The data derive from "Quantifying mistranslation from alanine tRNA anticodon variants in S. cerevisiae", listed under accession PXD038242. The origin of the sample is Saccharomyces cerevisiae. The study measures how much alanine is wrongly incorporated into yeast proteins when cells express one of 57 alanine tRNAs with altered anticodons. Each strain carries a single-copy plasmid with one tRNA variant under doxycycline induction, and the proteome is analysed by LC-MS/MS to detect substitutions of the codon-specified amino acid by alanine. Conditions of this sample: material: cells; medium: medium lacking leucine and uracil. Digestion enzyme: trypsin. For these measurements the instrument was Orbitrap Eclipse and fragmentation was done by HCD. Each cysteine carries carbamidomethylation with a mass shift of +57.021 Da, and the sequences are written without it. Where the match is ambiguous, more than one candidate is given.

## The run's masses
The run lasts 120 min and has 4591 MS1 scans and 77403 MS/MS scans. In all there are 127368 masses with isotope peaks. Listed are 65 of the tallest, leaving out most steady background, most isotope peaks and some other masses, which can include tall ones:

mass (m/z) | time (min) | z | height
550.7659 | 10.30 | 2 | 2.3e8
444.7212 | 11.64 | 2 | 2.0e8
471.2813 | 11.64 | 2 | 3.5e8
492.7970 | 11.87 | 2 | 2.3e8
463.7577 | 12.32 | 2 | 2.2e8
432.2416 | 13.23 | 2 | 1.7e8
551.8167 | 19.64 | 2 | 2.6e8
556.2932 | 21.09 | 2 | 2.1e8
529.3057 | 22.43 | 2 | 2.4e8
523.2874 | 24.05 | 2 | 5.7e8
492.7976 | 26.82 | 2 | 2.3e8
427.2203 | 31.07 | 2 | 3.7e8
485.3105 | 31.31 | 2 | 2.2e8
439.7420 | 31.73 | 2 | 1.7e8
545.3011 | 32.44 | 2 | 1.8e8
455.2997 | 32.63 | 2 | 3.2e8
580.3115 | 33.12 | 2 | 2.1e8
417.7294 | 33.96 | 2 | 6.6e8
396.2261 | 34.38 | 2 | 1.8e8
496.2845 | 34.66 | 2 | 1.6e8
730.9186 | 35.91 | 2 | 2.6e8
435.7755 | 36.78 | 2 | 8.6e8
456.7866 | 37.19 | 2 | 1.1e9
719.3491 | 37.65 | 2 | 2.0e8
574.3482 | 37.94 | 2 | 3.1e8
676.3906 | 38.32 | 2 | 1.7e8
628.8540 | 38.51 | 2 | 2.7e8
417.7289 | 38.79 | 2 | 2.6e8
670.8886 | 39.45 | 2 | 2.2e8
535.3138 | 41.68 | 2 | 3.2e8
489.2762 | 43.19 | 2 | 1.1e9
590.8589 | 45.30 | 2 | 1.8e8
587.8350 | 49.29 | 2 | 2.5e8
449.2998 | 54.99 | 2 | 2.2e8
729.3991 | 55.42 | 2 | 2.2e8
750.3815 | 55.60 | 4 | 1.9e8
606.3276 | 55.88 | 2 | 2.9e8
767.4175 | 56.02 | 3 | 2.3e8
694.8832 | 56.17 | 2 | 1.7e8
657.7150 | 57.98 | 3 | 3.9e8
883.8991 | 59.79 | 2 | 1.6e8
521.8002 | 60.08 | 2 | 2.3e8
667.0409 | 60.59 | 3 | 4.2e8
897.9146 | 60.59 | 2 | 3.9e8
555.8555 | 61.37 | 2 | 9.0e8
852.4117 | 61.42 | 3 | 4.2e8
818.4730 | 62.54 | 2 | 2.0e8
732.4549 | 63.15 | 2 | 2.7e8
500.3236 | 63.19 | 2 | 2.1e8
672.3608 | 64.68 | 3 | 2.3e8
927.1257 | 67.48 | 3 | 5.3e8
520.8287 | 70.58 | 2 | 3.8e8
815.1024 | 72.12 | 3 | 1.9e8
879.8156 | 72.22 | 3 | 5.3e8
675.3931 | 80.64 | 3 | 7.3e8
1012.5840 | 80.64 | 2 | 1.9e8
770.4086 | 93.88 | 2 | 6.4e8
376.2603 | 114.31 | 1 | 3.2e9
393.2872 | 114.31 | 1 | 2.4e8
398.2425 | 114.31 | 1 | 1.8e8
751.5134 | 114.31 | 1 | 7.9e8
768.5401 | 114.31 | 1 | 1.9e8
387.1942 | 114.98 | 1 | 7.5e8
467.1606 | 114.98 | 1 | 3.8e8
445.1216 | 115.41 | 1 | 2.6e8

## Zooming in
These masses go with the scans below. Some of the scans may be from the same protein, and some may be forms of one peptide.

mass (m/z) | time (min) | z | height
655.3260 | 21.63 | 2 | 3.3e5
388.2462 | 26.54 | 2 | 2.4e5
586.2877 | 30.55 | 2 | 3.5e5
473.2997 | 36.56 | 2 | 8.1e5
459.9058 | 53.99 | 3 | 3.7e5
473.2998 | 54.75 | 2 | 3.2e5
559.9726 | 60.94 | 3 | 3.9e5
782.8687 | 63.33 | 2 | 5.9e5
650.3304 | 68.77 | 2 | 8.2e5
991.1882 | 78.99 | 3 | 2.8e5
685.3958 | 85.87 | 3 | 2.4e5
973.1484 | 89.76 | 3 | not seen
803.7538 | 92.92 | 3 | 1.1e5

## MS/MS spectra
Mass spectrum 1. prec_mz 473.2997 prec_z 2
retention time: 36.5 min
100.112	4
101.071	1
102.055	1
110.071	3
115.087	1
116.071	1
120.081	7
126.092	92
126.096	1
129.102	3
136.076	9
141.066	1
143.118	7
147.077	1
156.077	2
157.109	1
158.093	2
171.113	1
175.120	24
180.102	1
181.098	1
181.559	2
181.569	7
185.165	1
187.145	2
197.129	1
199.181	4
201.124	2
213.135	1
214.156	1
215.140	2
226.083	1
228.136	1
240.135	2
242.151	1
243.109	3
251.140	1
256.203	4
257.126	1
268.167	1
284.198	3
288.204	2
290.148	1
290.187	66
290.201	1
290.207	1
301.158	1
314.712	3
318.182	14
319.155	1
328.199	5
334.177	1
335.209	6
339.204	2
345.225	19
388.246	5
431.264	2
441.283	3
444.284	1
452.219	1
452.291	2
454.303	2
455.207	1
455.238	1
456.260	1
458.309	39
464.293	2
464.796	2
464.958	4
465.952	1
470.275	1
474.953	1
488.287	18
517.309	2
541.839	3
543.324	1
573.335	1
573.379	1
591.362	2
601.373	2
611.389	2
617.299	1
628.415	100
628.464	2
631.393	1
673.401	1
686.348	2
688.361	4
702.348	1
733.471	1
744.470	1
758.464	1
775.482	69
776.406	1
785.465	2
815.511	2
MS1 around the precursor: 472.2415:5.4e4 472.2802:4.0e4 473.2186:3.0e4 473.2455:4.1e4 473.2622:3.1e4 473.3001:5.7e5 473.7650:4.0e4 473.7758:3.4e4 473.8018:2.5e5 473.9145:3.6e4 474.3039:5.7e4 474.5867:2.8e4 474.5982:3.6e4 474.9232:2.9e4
Peptide candidates: {"K(ac)FIGVALR": "very high, 98%"}
Labelled peaks:
628.415 y6
126.092 imm. K(ac)-NH3
775.482 y7
290.187 a2
458.309 y4
175.120 y1
488.287 b4
318.182 b2
143.118 a1
120.081 imm. F
388.246 y7^2+
314.712 y6^2+
284.198 int. VAL
441.283 y4-NH3
158.093 y1-NH3
611.389 y6-NH3
464.796 prec-H2O^2+ M+1
464.293 prec-H2O^2+
431.264 b3
288.204 y2
470.275 b4-H2O
157.109 y1-H2O
228.136 int. GVA
301.158 b2-NH3
171.113 int. IG
758.464 y7-NH3

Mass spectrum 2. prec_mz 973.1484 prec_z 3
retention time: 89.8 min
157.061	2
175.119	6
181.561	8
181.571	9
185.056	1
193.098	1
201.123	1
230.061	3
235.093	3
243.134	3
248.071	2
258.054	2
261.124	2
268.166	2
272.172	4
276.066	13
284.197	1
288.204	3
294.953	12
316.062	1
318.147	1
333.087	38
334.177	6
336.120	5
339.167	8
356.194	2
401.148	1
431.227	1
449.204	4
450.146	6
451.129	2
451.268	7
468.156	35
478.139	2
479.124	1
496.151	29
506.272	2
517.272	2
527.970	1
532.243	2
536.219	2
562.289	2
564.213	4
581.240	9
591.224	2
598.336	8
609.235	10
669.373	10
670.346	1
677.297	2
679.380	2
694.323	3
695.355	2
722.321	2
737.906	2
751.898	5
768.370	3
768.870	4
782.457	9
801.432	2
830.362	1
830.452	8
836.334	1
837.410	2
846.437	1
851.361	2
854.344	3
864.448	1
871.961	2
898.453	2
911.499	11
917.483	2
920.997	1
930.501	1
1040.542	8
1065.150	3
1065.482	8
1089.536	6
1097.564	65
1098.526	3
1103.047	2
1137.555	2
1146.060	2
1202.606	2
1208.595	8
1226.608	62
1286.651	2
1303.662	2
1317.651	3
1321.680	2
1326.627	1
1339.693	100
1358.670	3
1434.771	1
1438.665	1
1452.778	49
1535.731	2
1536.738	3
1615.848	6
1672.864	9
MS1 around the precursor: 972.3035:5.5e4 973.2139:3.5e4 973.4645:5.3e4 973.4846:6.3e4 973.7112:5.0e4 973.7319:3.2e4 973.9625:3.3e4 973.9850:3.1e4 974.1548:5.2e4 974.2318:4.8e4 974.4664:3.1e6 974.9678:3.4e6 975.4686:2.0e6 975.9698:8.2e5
Peptide candidates: unassigned

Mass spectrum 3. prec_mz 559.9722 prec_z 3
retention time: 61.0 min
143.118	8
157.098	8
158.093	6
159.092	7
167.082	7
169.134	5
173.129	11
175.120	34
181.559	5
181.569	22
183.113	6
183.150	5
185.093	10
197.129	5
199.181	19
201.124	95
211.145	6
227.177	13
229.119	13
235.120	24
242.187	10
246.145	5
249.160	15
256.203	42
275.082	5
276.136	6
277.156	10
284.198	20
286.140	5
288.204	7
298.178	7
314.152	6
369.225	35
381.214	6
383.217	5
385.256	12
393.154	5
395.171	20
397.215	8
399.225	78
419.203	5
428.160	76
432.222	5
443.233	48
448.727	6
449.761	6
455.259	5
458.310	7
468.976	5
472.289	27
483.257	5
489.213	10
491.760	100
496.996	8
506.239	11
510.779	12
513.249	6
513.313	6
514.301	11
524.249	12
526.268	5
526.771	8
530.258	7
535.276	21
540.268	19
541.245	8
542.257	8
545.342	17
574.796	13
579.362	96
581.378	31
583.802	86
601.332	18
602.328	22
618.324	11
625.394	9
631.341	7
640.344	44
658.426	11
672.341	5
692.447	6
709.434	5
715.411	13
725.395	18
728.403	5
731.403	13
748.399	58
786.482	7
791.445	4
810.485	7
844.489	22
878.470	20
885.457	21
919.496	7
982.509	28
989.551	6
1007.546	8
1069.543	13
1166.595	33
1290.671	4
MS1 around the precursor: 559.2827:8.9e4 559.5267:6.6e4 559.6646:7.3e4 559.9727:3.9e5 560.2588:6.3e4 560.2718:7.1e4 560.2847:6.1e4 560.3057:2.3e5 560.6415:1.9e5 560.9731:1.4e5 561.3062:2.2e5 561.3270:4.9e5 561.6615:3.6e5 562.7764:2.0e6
Peptide candidates: {"DLK(ac)LPSPHFEPTVR": "very high, 99%"}
Labelled peaks:
491.760 y8^2+
201.124 a2
583.802 y10^2+
399.225 b3
748.399 y6
443.233 y7^2+
640.344 y11^2+
256.203 int. LK(ac)-CO
175.120 y1
1166.595 y10
982.509 y8
472.289 y4
235.120 int. PH
885.457 y7
535.276 y9^2+
284.198 int. LK(ac)
601.332 y5
725.395 y12^2+
1069.543 y9
574.796 y10-H2O^2+
229.119 b2
185.093 int. PS
157.098 int. PS-CO
143.118 imm. K(ac)
631.341 y11-H2O^2+
167.082 int. PS-H2O
298.178 int. LPS
381.214 b3-H2O
158.093 y1-NH3
211.145 int. LP
183.150 int. LP-CO
419.203 int. PSPH
526.268 y9-H2O^2+
455.259 y4-NH3

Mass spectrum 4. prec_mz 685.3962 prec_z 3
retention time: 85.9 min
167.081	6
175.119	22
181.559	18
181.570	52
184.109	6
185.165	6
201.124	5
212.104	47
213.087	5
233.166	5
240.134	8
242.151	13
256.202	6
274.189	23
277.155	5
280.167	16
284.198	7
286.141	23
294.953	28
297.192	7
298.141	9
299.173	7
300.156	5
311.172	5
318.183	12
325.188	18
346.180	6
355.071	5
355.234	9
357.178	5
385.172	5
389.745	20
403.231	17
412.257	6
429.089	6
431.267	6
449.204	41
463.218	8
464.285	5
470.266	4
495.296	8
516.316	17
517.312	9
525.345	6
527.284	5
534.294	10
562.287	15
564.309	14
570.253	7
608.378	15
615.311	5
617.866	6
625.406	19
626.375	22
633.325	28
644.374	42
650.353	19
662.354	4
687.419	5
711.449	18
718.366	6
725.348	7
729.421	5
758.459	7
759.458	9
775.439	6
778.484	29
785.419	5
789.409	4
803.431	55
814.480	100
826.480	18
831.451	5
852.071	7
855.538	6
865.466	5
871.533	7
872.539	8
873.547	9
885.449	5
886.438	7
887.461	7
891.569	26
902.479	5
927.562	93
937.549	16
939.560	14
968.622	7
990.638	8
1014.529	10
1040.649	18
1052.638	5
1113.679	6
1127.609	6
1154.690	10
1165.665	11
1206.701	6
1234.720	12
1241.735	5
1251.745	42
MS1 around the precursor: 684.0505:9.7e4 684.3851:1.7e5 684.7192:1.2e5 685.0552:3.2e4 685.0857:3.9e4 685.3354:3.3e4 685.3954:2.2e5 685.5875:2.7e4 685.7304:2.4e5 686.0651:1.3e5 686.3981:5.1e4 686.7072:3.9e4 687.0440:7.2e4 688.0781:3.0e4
Peptide candidates: {"K(ac)DYLAK(ac)PNILK(ac)QLEVR": "high, 90%"}
Labelled peaks:
814.480 y6
927.562 y7
803.431 b6
212.104 int. PN
644.374 y5
1251.745 y10
449.204 b3
633.325 b5
286.141 b2
274.189 y2
626.375 y10^2+
175.119 y1
325.188 int. PNI
1040.649 y8
826.480 b13^2+
516.316 y4
403.231 y3
562.287 b4
608.378 int. PNILK(ac)
564.309 b9^2+
242.151 int. AK(ac)
1234.720 y10-NH3
1154.690 y9
1014.529 b8
534.294 a4
355.234 int. LAK(ac)
463.218 int. DYLA
495.296 int. K(ac)PNI
284.198 int. LK(ac)
299.173 int. K(ac)Q
1127.609 b9
412.257 int. LK(ac)Q
775.439 a6
617.866 y10-NH3^2+
184.109 int. PN-CO
256.202 int. LK(ac)-CO
785.419 b6-H2O
464.285 y7^2+
277.155 int. YL
615.311 b5-H2O

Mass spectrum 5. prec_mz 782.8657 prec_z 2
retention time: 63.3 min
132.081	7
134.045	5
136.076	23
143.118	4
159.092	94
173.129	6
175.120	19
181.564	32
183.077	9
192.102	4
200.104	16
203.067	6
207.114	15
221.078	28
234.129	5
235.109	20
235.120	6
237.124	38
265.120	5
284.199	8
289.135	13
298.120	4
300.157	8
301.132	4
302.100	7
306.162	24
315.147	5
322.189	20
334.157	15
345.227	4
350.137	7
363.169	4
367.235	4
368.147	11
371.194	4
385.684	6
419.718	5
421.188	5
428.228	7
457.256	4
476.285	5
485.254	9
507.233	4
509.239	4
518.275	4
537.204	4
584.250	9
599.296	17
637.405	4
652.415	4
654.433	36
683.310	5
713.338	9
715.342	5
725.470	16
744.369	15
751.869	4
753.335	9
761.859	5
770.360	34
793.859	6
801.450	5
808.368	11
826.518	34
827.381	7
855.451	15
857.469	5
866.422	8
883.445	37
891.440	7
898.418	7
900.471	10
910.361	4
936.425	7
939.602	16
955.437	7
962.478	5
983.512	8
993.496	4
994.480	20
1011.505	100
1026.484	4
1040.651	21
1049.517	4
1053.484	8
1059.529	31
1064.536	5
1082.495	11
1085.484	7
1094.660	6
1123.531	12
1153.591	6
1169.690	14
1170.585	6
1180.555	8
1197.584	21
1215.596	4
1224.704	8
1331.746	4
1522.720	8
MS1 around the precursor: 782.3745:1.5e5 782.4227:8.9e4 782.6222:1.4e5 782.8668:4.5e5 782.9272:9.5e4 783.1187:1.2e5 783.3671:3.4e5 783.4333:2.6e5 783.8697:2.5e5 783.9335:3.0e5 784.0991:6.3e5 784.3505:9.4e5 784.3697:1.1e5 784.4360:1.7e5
Peptide candidates: {"IAHYNNGLQWFSD": "very high, 99%"}
Labelled peaks:
1011.505 b9
159.092 imm. W
883.445 b8
770.360 b7
221.078 y2
136.076 imm. Y
1197.584 b10
994.480 b9-NH3
322.189 b3
599.296 b5
855.451 a8
368.147 y3
753.335 b7-NH3
485.254 b4
713.338 b6
866.422 b8-NH3
983.512 a9
1180.555 b10-NH3
350.137 y3-H2O
428.228 int. LQW
385.684 b7^2+
203.067 y2-H2O
421.188 int. WFS
134.045 y1
993.496 b9-H2O
457.256 a4

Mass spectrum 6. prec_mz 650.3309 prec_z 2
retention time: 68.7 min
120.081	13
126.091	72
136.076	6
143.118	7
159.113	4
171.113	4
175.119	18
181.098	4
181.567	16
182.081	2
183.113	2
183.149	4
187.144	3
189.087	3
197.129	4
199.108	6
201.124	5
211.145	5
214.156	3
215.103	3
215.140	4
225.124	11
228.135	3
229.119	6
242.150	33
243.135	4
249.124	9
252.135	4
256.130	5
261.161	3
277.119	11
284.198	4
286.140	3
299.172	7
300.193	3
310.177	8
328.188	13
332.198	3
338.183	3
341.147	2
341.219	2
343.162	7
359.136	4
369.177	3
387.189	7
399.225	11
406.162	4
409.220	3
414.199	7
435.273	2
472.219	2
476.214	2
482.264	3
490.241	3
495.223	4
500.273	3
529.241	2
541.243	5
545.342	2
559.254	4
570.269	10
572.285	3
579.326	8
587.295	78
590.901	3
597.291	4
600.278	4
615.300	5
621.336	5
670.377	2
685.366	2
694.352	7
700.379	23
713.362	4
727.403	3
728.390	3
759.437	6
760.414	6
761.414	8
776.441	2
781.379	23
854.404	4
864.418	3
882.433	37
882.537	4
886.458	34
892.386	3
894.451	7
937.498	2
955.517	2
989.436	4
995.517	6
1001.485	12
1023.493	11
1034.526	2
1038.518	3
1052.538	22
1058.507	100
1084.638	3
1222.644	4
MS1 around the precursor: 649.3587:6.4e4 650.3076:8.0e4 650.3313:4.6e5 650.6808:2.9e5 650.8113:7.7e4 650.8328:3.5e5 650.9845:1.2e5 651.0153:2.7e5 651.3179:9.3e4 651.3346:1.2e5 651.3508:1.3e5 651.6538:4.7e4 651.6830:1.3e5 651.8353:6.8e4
Peptide candidates: {"AK(ac)GDWLPWER": "very high, 99%"}
Labelled peaks:
1058.507 y8
587.295 y4
126.091 imm. K(ac)-NH3
886.458 y6
242.150 b2
700.379 y5
175.119 y1
1001.485 y7
225.124 b2-NH3
570.269 y4-NH3
299.172 b3
343.162 int. K(ac)GD
414.199 b4
143.118 imm. K(ac)
600.278 b5
359.136 int. GDW
713.362 b6
490.241 y3
572.285 a5
214.156 a2
472.219 int. GDWL
685.366 a6
529.241 int. K(ac)GDW

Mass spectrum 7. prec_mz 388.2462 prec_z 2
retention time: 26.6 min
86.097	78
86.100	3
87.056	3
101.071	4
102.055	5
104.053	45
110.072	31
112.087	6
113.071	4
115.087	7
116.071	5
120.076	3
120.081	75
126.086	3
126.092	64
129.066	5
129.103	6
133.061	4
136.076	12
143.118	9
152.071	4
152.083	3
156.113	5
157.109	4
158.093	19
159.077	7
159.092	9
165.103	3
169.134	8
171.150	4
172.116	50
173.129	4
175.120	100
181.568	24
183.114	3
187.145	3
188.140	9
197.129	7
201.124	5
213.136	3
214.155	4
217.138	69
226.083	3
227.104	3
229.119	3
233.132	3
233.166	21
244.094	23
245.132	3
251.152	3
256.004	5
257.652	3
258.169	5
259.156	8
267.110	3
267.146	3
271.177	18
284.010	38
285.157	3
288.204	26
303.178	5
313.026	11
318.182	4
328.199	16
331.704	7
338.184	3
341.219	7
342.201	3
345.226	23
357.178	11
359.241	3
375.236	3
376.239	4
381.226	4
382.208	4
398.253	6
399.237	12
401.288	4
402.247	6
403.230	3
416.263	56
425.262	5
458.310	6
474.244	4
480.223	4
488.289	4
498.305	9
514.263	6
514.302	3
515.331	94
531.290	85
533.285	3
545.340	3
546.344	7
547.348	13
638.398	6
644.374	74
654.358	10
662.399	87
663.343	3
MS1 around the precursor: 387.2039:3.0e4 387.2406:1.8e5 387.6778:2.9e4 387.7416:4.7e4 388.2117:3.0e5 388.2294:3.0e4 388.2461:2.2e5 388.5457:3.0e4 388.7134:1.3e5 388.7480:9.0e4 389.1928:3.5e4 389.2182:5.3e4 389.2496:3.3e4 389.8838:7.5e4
Compared with scan 1, this peptide measures about 170.11 Da lighter. The peaks in common include scan 1's y1, y2 and y4. Shifted by that mass: scan 1's b4 to 318.182 (b3 here).
Peptide candidates: {"FIGVALR": "high, 85%"}
Labelled peaks:
175.120 y1
515.331 y5
86.097 imm. L/I
120.081 imm. F
288.204 y2
233.166 a2
158.093 y1-NH3
271.177 y2-NH3
399.237 b4-H2O
498.305 y5-NH3
341.219 int. IGVA
112.087 imm. R-NH3
458.310 y4
258.169 y5^2+
488.289 b5
157.109 y1-H2O
318.182 b3
359.241 y3

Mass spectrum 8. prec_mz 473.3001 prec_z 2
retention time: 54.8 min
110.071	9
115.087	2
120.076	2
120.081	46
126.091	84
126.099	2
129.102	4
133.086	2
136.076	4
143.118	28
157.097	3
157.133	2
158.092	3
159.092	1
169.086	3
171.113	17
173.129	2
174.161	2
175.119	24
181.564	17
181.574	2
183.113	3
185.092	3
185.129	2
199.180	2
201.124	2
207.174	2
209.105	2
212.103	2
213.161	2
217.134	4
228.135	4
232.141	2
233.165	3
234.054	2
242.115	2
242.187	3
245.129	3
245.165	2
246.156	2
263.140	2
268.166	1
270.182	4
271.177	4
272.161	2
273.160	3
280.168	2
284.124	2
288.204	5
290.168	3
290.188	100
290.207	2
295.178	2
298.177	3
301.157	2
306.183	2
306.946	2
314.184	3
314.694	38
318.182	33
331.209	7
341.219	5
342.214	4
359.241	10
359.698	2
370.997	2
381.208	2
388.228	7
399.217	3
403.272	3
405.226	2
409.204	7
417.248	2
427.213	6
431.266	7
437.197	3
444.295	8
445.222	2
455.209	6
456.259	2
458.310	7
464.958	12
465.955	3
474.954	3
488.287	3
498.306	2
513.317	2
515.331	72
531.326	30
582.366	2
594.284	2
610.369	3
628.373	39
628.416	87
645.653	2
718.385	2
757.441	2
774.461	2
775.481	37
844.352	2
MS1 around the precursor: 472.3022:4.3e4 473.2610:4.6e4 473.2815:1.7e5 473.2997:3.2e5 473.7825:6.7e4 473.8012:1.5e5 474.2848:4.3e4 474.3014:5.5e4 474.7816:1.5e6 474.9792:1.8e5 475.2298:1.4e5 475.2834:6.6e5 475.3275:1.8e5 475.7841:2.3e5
Same precursor as scan 1, but 18 min later. Recurring here: that scan's b2, b3, b4, y1, y2, y4, y6 and y7.
Peptide candidates: {"K(ac)FIGVALR": "very high, 98%"}
Labelled peaks:
290.188 a2
628.416 y6
126.091 imm. K(ac)-NH3
515.331 y5
120.081 imm. F
775.481 y7
318.182 b2
143.118 a1
175.119 y1
171.113 int. IG
359.241 y3
431.266 b3
458.310 y4
341.219 int. IGVA
288.204 y2
271.177 y2-NH3
270.182 int. IGV
342.214 y3-NH3
228.135 int. GVA
129.102 int. GV-CO
403.272 a3
158.092 y1-NH3
488.287 b4
157.097 int. GV
185.129 int. AL
498.306 y5-NH3
417.248 int. FIGV
301.157 b2-NH3
157.133 int. AL-CO

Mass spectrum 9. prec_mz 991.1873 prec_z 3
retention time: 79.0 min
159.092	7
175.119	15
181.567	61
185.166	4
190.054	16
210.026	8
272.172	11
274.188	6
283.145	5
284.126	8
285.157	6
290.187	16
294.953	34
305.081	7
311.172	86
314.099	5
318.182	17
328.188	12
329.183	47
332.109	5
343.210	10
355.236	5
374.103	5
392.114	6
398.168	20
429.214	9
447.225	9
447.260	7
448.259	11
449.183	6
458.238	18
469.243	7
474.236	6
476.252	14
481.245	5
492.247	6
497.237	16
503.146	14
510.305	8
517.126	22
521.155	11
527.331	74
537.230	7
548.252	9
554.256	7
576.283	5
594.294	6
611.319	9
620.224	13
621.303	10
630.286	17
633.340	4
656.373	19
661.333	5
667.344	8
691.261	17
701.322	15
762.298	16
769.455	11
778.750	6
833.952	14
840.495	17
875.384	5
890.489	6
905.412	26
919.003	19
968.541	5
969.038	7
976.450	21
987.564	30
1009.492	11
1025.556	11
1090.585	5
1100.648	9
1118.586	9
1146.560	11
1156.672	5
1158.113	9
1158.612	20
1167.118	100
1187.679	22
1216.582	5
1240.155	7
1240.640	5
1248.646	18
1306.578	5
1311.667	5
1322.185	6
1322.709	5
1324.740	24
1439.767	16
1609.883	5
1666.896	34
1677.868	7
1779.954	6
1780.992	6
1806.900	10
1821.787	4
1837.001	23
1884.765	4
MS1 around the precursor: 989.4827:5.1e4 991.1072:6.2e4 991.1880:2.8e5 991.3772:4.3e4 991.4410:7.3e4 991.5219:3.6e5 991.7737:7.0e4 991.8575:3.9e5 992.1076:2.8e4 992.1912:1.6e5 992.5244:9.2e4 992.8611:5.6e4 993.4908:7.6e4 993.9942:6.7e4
Peptide candidates: {"GTK(ac)FYPGENVGIGK(ac)DHSIFALEPGVVR": "high, 90%"}
Labelled peaks:
1167.118 y22^2+
311.172 b3-H2O
527.331 y5
329.183 b3
1666.896 y15
987.564 y9
905.412 b8-NH3
1324.740 y12
1837.001 y17
1187.679 y11
398.168 int. PGEN
1158.612 y22-NH3^2+
919.003 y17^2+
656.373 y6
1248.646 y23^2+
458.238 b4-H2O
318.182 int. K(ac)F
840.495 y8
497.237 int. PGENV
290.187 int. K(ac)F-CO
1439.767 y13
175.119 y1
476.252 b4
833.952 y15^2+
1025.556 y19^2+
769.455 y7
448.259 a4
621.303 b5-H2O
1118.586 y21^2+
1100.648 y10
1158.113 y22-H2O^2+
284.126 int. PGE
510.305 y5-NH3
969.038 y18^2+ M+1
554.256 int. PGENVG
1322.185 y24^2+
890.489 y16^2+
274.188 y2
1609.883 y14
481.245 int. K(ac)FY
968.541 y18^2+

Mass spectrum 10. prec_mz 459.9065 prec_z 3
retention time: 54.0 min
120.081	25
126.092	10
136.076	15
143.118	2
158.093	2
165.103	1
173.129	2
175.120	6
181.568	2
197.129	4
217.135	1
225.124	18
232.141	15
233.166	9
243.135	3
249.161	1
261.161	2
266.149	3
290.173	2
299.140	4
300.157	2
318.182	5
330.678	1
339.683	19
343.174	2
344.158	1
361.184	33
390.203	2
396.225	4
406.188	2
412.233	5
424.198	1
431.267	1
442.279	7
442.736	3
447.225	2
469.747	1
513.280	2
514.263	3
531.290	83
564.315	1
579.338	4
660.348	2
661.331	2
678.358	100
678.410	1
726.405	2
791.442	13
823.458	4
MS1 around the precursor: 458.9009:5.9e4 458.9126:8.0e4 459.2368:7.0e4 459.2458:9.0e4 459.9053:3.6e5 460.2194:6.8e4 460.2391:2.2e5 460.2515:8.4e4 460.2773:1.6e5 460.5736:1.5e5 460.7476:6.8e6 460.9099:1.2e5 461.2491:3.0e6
Peptide candidates: {"YYLDPFHPK(ac)R": "very high, 99%"}
Labelled peaks:
120.081 imm. F
136.076 imm. Y
126.092 imm. K(ac)-NH3
442.279 y3
175.120 y1
412.233 y6^2+
299.140 a2
823.458 y6
579.338 y4
158.093 y1-NH3
290.173 y4^2+
143.118 imm. K(ac)
726.405 y5
469.747 y7^2+

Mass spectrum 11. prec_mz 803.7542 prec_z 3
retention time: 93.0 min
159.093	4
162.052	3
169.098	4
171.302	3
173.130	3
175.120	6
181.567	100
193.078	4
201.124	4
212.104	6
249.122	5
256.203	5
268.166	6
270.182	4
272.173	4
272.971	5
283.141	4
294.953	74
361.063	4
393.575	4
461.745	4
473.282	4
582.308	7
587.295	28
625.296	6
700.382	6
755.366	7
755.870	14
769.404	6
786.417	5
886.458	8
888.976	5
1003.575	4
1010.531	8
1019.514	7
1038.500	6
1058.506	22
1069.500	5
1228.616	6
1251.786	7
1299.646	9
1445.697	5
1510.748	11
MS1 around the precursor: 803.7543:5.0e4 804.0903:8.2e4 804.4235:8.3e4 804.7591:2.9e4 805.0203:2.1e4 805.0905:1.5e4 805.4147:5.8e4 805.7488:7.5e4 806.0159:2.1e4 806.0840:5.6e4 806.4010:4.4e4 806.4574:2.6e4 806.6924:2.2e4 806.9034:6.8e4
Peptide candidates: {"K(ac)LNSMGLIPNAK(ac)GDWLPWER": "low, 40%"}
Labelled peaks:
587.295 y4
1058.506 y8
755.870 y12^2+
1510.748 y12
1299.646 y10
886.458 y6
582.308 b11-H2O^2+
625.296 int. PNAK(ac)GD
769.404 b7-NH3
700.382 y5
1228.616 y9
175.120 y1
786.417 b7
256.203 a2
283.141 int. PNA
159.093 imm. W

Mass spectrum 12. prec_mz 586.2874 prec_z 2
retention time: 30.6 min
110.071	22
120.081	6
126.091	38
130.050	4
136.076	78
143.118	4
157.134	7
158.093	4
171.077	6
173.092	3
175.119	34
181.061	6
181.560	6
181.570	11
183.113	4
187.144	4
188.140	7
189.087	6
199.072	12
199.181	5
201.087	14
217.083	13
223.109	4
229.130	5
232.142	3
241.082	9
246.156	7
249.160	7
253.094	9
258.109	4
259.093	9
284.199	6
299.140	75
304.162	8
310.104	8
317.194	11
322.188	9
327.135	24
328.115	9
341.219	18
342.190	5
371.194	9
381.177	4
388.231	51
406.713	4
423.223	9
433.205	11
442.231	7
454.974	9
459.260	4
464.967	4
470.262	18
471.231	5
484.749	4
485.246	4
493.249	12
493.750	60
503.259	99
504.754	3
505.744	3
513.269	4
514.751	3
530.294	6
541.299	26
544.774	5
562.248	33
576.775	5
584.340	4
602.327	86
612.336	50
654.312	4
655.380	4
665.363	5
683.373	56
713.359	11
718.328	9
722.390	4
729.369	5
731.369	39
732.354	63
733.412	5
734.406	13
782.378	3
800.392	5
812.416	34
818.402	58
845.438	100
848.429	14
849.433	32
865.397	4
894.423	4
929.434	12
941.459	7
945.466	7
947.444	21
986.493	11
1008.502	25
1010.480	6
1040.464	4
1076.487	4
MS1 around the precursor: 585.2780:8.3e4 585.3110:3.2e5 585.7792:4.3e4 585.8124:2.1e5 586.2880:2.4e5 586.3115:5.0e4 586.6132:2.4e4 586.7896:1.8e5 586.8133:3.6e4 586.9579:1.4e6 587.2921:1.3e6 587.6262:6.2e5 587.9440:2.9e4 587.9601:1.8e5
Peptide candidates: {"YYLK(ac)EEER": "very high, 99%"}
Labelled peaks:
845.438 y6
136.076 imm. Y
299.140 a2
732.354 y5
126.091 imm. K(ac)-NH3
175.119 y1
562.248 y4
1008.502 y7
327.135 b2
433.205 y3
423.223 y6^2+
304.162 y2
143.118 imm. K(ac)
158.093 y1-NH3
504.754 y7^2+

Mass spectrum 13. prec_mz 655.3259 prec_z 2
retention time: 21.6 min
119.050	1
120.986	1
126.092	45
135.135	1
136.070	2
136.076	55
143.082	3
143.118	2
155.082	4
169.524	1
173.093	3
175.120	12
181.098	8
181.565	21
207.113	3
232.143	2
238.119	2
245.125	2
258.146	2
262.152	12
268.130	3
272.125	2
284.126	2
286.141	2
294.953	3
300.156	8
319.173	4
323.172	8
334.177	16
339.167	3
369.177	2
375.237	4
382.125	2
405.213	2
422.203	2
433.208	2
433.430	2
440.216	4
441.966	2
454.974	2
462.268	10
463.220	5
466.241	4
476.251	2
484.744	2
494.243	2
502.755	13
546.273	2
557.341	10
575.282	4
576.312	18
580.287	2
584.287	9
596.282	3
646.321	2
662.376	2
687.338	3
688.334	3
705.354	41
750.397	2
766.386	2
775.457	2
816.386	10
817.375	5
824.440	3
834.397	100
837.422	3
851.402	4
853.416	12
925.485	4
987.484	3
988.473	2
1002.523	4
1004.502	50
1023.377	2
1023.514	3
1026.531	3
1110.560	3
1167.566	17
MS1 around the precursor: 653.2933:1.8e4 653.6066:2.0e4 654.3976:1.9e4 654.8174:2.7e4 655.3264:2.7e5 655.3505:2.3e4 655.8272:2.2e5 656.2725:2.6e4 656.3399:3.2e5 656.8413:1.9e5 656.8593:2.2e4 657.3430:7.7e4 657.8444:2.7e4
Peptide candidates: {"AAYK(ac)EENSISR": "very high, 99%"}
Labelled peaks:
834.397 y7
136.076 imm. Y
1004.502 y8
126.092 imm. K(ac)-NH3
705.354 y6
576.312 y5
1167.566 y9
334.177 int. YK(ac)
502.755 y8^2+
175.120 y1
262.152 y2
462.268 y4
816.386 y7-H2O
584.287 y9^2+
300.156 int. K(ac)E
817.375 y7-NH3
463.220 int. YK(ac)E
375.237 y3
575.282 y9-H2O^2+
688.334 y6-NH3
687.338 y6-H2O
143.082 b2
987.484 y8-NH3
476.251 b4
405.213 int. AYK(ac)
494.243 y8-NH3^2+
646.321 prec-H2O^2+
245.125 y2-NH3
143.118 imm. K(ac)

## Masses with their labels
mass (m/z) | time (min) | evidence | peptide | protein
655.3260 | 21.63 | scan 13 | AAYK(ac)EENSISR | MRP7
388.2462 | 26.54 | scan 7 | FIGVALR | MRP7
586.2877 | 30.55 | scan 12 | YYLK(ac)EEER | MRP7
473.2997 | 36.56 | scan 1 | K(ac)FIGVALR | MRP7
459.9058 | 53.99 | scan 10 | YYLDPFHPK(ac)R | MRP7
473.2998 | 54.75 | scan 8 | K(ac)FIGVALR | MRP7
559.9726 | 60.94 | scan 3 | DLK(ac)LPSPHFEPTVR | MRP7
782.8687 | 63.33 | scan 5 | IAHYNNGLQWFSD | EMC4
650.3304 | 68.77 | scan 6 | AK(ac)GDWLPWER | EMC4
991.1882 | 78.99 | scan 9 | GTK(ac)FYPGENVGIGK(ac)DHSIFALEPGVVR | MRP7
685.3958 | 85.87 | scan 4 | K(ac)DYLAK(ac)PNILK(ac)QLEVR | MRP7
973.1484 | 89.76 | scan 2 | unassigned | -
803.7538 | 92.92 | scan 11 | K(ac)LNSMGLIPNAK(ac)GDWLPWER (only a guess) | EMC4, if the peptide is right

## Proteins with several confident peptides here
- Scans 1, 3, 4, 7, 8, 9, 10, 12 and 13: 8 peptides of Large ribosomal subunit protein bL27m (MRP7, P12687). These scans cover residues 68-112, 114-127, 139-165 and 220-227 of its 371 residues.
- Scans 5 and 6: 2 peptides of ER membrane protein complex subunit 4 (EMC4, P53073). These scans cover residues 168-190 of its 190 residues. Scan 11 may belong here too.